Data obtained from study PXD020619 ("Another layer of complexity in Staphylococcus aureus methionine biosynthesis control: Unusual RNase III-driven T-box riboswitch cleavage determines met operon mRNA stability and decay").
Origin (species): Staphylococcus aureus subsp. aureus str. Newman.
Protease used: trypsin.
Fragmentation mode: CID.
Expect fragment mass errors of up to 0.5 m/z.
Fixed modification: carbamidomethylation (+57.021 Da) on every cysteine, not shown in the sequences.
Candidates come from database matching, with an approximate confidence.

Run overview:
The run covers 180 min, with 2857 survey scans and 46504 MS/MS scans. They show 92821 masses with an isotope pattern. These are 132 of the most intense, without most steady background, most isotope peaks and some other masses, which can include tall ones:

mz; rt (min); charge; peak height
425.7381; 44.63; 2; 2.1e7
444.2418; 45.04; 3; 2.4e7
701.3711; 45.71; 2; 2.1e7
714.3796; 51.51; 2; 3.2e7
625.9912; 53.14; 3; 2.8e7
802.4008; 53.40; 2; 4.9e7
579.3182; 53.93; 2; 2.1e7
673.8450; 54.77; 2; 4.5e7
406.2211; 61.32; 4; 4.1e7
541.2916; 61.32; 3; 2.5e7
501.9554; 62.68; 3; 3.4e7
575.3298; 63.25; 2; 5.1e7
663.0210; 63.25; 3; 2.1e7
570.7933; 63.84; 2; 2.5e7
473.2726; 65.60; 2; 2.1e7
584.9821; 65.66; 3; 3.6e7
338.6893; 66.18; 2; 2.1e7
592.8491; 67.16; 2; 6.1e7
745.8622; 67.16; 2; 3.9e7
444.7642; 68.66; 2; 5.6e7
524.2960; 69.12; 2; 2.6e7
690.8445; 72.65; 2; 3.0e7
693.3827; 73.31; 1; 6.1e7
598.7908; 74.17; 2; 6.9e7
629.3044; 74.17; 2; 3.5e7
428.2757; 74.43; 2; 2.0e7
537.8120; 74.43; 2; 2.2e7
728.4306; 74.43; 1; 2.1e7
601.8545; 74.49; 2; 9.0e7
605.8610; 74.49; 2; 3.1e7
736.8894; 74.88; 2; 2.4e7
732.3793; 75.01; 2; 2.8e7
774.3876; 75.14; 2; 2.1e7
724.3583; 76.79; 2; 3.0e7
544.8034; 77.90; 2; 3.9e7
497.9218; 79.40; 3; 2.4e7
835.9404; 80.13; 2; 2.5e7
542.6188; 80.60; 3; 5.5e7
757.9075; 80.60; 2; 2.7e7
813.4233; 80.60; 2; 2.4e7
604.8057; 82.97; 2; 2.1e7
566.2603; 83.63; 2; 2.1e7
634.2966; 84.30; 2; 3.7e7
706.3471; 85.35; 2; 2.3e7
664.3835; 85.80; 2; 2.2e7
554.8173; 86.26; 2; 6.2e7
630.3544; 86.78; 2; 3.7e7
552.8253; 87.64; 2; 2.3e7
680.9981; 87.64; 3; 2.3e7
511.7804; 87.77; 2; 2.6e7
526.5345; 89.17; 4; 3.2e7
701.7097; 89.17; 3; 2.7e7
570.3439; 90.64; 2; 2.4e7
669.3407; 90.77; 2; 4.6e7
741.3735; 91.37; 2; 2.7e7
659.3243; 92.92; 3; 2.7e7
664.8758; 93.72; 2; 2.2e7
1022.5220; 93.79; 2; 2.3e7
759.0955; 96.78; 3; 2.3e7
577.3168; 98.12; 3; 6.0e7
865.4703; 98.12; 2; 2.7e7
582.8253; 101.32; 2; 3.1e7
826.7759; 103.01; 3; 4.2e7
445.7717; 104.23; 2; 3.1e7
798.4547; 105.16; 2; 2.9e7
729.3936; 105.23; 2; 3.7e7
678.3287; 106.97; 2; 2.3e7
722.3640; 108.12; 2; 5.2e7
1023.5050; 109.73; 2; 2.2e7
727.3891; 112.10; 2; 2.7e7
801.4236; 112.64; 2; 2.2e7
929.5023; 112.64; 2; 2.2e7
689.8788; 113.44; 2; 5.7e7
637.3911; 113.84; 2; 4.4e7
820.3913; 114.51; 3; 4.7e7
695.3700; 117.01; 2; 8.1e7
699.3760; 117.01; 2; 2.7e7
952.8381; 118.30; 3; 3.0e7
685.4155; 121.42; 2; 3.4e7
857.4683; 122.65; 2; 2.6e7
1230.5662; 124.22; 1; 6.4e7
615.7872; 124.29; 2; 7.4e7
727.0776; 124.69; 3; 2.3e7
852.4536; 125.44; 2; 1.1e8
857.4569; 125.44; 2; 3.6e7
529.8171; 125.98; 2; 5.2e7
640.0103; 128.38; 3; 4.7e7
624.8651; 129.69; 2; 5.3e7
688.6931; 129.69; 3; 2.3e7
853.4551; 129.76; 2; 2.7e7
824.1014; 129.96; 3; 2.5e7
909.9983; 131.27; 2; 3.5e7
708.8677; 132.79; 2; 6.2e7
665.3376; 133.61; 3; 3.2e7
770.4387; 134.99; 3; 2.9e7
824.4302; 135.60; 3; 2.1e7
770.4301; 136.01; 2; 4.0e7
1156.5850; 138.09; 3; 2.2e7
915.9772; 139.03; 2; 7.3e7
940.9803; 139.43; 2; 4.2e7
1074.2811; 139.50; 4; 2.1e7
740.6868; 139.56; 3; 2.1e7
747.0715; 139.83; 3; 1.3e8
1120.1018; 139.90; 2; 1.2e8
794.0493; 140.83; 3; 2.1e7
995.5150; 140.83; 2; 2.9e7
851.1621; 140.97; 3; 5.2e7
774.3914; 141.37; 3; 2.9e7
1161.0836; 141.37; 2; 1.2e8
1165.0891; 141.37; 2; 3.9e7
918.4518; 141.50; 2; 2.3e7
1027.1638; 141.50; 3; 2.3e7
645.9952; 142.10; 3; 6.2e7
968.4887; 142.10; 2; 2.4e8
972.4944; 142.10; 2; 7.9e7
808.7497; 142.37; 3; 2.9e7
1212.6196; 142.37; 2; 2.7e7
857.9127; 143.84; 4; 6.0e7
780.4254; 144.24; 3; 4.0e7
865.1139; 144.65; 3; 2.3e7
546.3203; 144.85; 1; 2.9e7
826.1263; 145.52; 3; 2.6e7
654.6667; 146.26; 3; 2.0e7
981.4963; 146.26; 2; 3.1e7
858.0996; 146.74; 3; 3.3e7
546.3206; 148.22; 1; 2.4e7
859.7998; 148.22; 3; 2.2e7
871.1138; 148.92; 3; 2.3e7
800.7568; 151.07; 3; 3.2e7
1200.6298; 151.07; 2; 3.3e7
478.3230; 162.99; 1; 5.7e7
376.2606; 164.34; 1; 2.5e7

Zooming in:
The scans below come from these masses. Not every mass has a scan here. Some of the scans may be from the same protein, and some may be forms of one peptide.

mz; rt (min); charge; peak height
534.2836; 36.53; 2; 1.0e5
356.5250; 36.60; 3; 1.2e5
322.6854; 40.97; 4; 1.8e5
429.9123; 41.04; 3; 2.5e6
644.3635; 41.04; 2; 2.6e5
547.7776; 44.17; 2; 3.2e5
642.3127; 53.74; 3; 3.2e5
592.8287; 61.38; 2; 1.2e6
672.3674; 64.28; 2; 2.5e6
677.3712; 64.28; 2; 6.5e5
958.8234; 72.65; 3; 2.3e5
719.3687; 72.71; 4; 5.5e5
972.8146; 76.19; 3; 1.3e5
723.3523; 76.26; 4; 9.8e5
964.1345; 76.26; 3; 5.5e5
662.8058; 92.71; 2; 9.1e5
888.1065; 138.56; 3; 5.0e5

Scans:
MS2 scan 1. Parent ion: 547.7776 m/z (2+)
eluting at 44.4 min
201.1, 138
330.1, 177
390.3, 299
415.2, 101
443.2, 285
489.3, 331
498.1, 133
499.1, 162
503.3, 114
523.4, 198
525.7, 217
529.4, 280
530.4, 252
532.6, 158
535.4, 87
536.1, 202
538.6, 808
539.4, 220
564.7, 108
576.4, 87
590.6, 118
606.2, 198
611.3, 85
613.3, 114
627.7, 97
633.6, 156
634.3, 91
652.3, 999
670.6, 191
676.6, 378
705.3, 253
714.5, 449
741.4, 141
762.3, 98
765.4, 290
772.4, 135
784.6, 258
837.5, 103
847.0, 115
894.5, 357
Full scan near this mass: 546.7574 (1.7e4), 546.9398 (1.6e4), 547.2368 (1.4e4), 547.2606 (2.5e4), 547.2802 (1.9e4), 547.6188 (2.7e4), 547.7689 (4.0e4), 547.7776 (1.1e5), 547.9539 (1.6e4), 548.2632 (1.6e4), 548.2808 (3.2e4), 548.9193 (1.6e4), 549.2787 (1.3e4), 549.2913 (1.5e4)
Best candidate: AEEIYVNTR
Confidence: confident
Other candidates: none
From: L-lactate dehydrogenase 2 (ldh2, A6QK89)
Annotated peaks:
y3	390.3
y4	489.3
y5	652.3
y6	765.4
y7	894.5
b2	201.1
b3	330.1
b4	443.2
b5	606.2
b6	705.3
y5-H2O	634.3
a4	415.2
parent-H2O++	538.6

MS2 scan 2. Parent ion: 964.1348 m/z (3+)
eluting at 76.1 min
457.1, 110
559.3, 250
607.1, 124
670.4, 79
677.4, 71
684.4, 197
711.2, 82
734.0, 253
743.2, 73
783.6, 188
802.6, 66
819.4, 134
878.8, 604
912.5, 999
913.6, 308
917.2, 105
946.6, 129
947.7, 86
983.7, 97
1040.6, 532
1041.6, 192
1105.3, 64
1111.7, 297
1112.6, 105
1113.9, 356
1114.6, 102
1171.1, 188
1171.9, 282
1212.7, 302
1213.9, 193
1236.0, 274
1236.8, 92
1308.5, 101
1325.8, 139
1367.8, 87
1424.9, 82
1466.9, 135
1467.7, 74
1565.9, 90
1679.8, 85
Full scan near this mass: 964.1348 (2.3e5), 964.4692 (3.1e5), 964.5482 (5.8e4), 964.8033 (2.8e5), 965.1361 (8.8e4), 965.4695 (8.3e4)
Best candidate: AGEYEDCKDADLVVITAGAPQKPGETR
Confidence: confident
Other candidates: none
From: L-lactate dehydrogenase 2 (ldh2, A6QK89)
Annotated peaks:
y5	559.3
y8	912.5
y8++	457.1
y9	983.7
y10	1040.6
y11	1111.7
y12	1212.7
y12++	607.1
y13	1325.8
y14	1424.9
y16++	819.4
y21++	1113.9
y21+++	743.2
y22++	1171.1
y23++	1236.0
y24+++	878.8
b12++	684.4
b13++	734.0
b14	1565.9
b14++	783.6
y6-NH3	670.4
b17-H2O++	917.2
b25++ or y24-H2O++	1308.5
y8 13C	913.6
y10 13C	1041.6
y11 13C	1112.6
y12 13C	1213.9

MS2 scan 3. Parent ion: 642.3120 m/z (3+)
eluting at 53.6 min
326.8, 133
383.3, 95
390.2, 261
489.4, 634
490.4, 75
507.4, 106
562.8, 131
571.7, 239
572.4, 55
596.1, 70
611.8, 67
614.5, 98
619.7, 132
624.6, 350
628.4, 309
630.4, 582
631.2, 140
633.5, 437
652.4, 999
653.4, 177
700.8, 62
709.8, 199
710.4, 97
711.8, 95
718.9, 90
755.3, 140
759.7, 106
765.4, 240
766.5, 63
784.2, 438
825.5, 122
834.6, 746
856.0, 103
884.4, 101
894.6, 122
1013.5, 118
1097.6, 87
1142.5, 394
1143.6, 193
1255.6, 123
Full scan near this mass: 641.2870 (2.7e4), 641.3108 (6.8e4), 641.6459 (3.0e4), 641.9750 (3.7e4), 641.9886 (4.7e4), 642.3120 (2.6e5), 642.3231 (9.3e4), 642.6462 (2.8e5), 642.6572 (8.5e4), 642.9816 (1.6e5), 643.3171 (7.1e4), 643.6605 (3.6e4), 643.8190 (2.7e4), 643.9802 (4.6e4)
Against scan 1, this peptide measures about 830.37 Da heavier. Recurring here: that scan's y3, y4, y5, y6 and y7.
Best candidate: EQTGSEAKAEEIYVNTR
Confidence: confident
Other candidates: none
From: L-lactate dehydrogenase 2 (ldh2, A6QK89)
Annotated peaks:
y3	390.2
y4	489.4
y5	652.4
y5++	326.8
y6	765.4
y6++	383.3
y7	894.6
y10++	611.8
y12++	711.8
y13++	755.3
y14++	784.2
y15++	834.6
b13++	718.9
b10-H2O	1013.5
b10-H2O++	507.4
b11-H2O	1142.5
b11-H2O++	571.7
b12-H2O	1255.6
b12-H2O++	628.4
b15++ or y15-H2O++	825.5
y4 13C	490.4
y5 13C	653.4
y6 13C	766.5
b11-H2O 13C	1143.6

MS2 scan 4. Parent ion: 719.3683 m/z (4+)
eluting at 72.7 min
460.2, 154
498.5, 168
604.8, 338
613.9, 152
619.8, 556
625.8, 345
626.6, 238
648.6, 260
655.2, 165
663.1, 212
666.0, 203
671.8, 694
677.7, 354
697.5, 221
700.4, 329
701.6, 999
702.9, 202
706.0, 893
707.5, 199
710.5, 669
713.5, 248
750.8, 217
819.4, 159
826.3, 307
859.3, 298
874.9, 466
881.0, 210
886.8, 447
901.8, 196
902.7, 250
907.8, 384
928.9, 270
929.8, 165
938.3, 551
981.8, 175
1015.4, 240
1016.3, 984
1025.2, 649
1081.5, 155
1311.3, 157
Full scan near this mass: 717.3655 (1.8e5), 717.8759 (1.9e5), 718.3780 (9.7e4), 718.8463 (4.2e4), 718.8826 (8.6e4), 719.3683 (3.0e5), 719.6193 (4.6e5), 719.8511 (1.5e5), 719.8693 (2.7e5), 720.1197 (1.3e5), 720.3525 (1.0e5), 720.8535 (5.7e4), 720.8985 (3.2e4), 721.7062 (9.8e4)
Best candidate: SETIR(+10.01)PELSNASDK(+8.01)VASASSLSQDEVK(+8.01)
Confidence: confident
Other candidates: none
From: HTH-type transcriptional regulator MgrA (mgrA, P0C1S0)
Annotated peaks:
y4	498.5
y5	626.6
y6	713.5
y7	826.3
b11++	604.8
b12++	648.6
b13++	706.0
b16++	859.3
b17++	902.7
b18++	938.3
b18+++	625.8
b19++	981.8
b20++	1025.2
b21++	1081.5
b22+++	750.8
b25++	1311.3
b25+++	874.9
b26+++	907.8
b20-H2O++	1016.3

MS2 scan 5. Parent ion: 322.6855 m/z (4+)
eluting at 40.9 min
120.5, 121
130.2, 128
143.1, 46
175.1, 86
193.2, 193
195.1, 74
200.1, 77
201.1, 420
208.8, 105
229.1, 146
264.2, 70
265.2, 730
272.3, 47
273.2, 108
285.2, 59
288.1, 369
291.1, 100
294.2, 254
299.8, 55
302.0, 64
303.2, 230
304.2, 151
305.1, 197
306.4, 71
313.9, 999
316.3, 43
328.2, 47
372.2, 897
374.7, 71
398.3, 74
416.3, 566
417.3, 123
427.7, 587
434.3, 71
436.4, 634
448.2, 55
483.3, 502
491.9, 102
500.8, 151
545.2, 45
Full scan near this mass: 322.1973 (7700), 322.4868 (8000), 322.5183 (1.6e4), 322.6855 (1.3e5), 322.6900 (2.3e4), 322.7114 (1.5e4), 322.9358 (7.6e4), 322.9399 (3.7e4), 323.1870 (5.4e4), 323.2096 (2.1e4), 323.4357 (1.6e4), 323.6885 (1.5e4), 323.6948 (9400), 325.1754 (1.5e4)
Best candidate: RMEQVDLIKR
Confidence: confident
Other candidates: none
From: HTH-type transcriptional regulator MgrA (mgrA, P0C1S0)
Annotated peaks:
y1	175.1
y2	303.2
y3	416.3
y3++	208.8
y4++	265.2
y7++	436.4
y8++	500.8
b2	288.1
b4	545.2
b4++	273.2
y2-H2O	285.2
y3-H2O	398.3
y8-H2O++	491.9
y6++ or b9+++	372.2

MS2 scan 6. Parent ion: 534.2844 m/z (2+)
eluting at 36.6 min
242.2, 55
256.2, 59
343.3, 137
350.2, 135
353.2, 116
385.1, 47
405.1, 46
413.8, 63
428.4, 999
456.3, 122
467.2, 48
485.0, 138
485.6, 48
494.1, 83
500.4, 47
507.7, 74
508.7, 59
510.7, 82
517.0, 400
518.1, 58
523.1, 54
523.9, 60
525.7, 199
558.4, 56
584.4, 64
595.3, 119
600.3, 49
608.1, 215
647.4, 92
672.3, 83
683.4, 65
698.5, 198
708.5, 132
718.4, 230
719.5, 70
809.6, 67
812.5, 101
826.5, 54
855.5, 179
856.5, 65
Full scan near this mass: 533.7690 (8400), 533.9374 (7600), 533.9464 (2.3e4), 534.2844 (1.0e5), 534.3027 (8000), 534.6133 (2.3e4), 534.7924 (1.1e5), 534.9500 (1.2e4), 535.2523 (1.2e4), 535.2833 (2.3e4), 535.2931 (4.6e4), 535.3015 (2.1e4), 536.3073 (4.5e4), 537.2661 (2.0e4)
Best candidate: VIHAFDETK(+8.01)
Confidence: confident
Other candidates: none
From: HTH-type transcriptional regulator MgrA (mgrA, P0C1S0)
Annotated peaks:
y2	256.2
y4	500.4
y5	647.4
y6	718.4
y7	855.5
y7++	428.4
y8++	485.0
b3	350.2
b6	683.4
b7	812.5
parent-H2O++	525.7
y6 13C	719.5
y7 13C	856.5

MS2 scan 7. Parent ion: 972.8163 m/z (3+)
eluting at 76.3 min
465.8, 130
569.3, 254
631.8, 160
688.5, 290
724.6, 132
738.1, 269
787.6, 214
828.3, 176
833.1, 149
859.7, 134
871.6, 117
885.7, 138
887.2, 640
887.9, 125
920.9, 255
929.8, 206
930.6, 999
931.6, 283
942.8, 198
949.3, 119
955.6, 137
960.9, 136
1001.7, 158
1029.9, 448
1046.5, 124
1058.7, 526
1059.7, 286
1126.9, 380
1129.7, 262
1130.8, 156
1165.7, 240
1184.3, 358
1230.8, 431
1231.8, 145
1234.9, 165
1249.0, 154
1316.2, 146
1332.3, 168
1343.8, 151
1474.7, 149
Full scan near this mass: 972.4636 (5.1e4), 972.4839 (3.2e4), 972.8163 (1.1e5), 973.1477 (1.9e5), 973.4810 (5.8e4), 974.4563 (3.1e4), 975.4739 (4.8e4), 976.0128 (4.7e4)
Compared with scan 2, the neutral mass is about 26.04 Da heavier. Shifted by that mass, divided by the ion's charge: that scan's y21++ to 1126.9, y22++ to 1184.3, y23++ to 1249.0, y24+++ to 887.2.
Best candidate: AGEYEDCK(+8.01)DADLVVITAGAPQK(+8.01)PGETR(+10.01)
Confidence: confident
Other candidates: none
From: L-lactate dehydrogenase 2 (ldh2, A6QK89)
Annotated peaks:
y5	569.3
y8	930.6
y8++	465.8
y9	1001.7
y10	1058.7
y11	1129.7
y12	1230.8
y13	1343.8
y16++	828.3
y20++	1046.5
y21++	1126.9
y22++	1184.3
y23++	1249.0
y23+++	833.1
y24+++	887.2
b11++	631.8
b13	1474.7
b13++	738.1
b14++	787.6
b25++	1316.2
b22-H2O++	1165.7
b12++ or y6-NH3	688.5
y17++ or b16-H2O++	885.7
y18++ or b17-H2O++	920.9
y26+++ or b18-H2O++	949.3
y8 13C	931.6
y10 13C	1059.7
y11 13C	1130.8
y12 13C	1231.8

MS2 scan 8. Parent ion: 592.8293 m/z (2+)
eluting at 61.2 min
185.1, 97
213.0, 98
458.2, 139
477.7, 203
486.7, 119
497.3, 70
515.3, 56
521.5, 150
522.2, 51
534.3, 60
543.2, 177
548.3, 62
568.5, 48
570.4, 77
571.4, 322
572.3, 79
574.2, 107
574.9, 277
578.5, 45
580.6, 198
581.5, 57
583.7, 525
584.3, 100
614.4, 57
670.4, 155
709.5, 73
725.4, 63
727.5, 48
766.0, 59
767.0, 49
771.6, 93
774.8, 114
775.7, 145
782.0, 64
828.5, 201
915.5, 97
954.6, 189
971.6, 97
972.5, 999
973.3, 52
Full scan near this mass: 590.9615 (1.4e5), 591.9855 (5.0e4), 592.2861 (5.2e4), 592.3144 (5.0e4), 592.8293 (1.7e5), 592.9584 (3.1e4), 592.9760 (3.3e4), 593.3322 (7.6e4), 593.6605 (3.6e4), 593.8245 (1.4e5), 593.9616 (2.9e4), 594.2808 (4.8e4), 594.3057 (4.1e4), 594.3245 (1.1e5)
Best candidate: VIGSGTVLDSAR(+10.01)
Confidence: confident
Other candidates: none
From: L-lactate dehydrogenase 2 (ldh2, A6QK89)
Annotated peaks:
y1	185.1
y4	458.2
y5	571.4
y6	670.4
y7	771.6
y8	828.5
y9	915.5
y10	972.5
y10++	486.7
y11++	543.2
b2	213.0
b6	515.3
b7	614.4
b8	727.5
y10-H2O	954.6
y11-H2O++	534.3
b6-H2O	497.3
b8-H2O	709.5
parent-H2O++	583.7
y5 13C	572.3

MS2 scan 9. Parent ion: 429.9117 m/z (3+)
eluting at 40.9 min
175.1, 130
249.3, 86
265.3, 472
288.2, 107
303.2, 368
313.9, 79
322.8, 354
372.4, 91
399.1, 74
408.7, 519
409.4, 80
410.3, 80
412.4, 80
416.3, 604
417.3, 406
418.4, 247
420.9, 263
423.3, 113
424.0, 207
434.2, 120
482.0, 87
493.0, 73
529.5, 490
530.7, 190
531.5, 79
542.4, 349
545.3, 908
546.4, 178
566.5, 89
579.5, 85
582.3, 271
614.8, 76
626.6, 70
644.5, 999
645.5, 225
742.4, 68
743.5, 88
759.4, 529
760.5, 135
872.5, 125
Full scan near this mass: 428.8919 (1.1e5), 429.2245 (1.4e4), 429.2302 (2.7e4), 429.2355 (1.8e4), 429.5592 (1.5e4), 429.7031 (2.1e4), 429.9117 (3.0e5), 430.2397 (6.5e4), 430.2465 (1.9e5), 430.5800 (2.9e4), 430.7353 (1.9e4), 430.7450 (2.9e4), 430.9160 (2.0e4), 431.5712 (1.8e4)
The same neutral mass as scan 5, in a different charge state and at about the same time. Shared peaks include scan 5's b2, b4, y1, y2, y3 and y4++.
Best candidate: RMEQVDLIKR
Confidence: confident
Other candidates: none
From: HTH-type transcriptional regulator MgrA (mgrA, P0C1S0)
Annotated peaks:
y1	175.1
y2	303.2
y3	416.3
y4	529.5
y4++	265.3
y5	644.5
y6	743.5
y6++	372.4
y9++	566.5
b2	288.2
b4	545.3
b6	759.4
b7	872.5
b3-H2O	399.1
b6-NH3	742.4
b5++ or y5++	322.8
parent-H2O+++	424.0
b4 13C	546.4
y5 13C	645.5
b6 13C	760.5

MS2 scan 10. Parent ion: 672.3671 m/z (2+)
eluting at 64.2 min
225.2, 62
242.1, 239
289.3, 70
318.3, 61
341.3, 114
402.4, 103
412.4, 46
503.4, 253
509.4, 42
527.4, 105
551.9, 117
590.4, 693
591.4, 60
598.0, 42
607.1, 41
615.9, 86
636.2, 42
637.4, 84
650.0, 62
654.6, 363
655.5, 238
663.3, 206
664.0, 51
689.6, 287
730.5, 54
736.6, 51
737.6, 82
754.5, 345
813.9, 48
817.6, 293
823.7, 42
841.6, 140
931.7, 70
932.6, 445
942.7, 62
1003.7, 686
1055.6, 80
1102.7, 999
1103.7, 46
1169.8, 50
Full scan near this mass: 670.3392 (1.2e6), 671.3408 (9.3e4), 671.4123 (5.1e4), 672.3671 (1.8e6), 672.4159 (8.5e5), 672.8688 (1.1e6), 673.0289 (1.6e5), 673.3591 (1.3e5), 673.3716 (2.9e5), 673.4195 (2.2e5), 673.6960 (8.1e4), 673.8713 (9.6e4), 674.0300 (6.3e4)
Best candidate: LQVADQVSTLNR
Confidence: confident
Other candidates: none
From: Acetolactate synthase 1 regulatory subunit (ilvH, A0A0D1HLF8)
Annotated peaks:
y2	289.3
y3	402.4
y4	503.4
y5	590.4
y6	689.6
y7	817.6
y8	932.6
y9	1003.7
y10	1102.7
y10++	551.9
y11++	615.9
b2	242.1
b3	341.3
b4	412.4
b5	527.4
b7	754.5
b8	841.6
b9	942.7
b10	1055.6
b11	1169.8
y11-H2O++	607.1
b2-NH3	225.2
b5-H2O	509.4
b6-H2O	637.4
b7-H2O	736.6
b7-NH3	737.6
b8-H2O	823.7
parent-H2O++	663.3
y5 13C	591.4
y10 13C	1103.7

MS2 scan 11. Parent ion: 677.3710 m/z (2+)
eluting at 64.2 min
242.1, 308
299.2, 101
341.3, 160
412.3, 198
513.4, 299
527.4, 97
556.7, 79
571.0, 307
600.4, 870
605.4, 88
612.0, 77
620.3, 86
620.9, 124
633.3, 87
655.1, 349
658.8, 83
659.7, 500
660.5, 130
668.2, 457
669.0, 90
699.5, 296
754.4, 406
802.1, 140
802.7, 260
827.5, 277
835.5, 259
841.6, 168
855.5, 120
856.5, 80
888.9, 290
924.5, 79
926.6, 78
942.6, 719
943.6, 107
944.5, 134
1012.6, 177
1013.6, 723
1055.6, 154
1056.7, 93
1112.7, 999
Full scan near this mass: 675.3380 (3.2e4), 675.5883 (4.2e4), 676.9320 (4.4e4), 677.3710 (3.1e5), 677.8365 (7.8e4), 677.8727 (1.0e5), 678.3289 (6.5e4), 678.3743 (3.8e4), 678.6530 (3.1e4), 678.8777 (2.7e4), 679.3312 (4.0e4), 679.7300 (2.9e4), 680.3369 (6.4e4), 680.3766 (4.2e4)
Relative to scan 10, this peptide measures about 10.01 Da heavier. Recurring here: scan 10's b2, b3, b5, b7, b8 and b10. Moved by the same mass: that scan's y2 to 299.2, y4 to 513.4, y5 to 600.4, y6 to 699.5, y7 to 827.5.
Best candidate: LQVADQVSTLNR(+10.01)
Confidence: confident
Other candidates: none
From: Acetolactate synthase 1 regulatory subunit (ilvH, A0A0D1HLF8)
Annotated peaks:
y2	299.2
y4	513.4
y5	600.4
y6	699.5
y7	827.5
y8	942.6
y9	1013.6
y10	1112.7
y10++	556.7
y11++	620.9
b2	242.1
b3	341.3
b5	527.4
b7	754.4
b8	841.6
b10	1055.6
y11-H2O++	612.0
y3 or b4	412.3
parent-H2O++	668.2
y8 13C	943.6
b10 13C	1056.7

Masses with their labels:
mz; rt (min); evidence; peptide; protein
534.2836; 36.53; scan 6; VIHAFDETK(+8.01); mgrA
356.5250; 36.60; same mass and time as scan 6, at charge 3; VIHAFDETK(+8.01); mgrA
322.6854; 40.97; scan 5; RMEQVDLIKR; mgrA
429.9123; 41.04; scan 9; RMEQVDLIKR; mgrA
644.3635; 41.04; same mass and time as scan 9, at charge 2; RMEQVDLIKR; mgrA
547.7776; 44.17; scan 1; AEEIYVNTR; ldh2
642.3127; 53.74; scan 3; EQTGSEAKAEEIYVNTR; ldh2
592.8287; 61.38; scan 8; VIGSGTVLDSAR(+10.01); ldh2
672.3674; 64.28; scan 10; LQVADQVSTLNR; ilvH
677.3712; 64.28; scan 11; LQVADQVSTLNR(+10.01); ilvH
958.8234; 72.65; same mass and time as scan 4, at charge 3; SETIR(+10.01)PELSNASDK(+8.01)VASASSLSQDEVK(+8.01); mgrA
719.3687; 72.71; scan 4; SETIR(+10.01)PELSNASDK(+8.01)VASASSLSQDEVK(+8.01); mgrA
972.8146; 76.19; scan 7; AGEYEDCK(+8.01)DADLVVITAGAPQK(+8.01)PGETR(+10.01); ldh2
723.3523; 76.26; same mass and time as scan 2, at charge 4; AGEYEDCKDADLVVITAGAPQKPGETR; ldh2
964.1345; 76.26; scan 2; AGEYEDCKDADLVVITAGAPQKPGETR; ldh2
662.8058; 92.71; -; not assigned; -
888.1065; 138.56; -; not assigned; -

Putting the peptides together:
- Scans 1, 2, 3, 7 and 8: 4 peptides of L-lactate dehydrogenase 2 (ldh2, A6QK89). These scans cover residues 65-91, 143-154 and 202-218 of its 319 residues.
- Scans 4, 5, 6 and 9: 3 peptides of HTH-type transcriptional regulator MgrA (mgrA, P0C1S0). These scans cover residues 75-84, 102-128 and 137-145 of its 147 residues.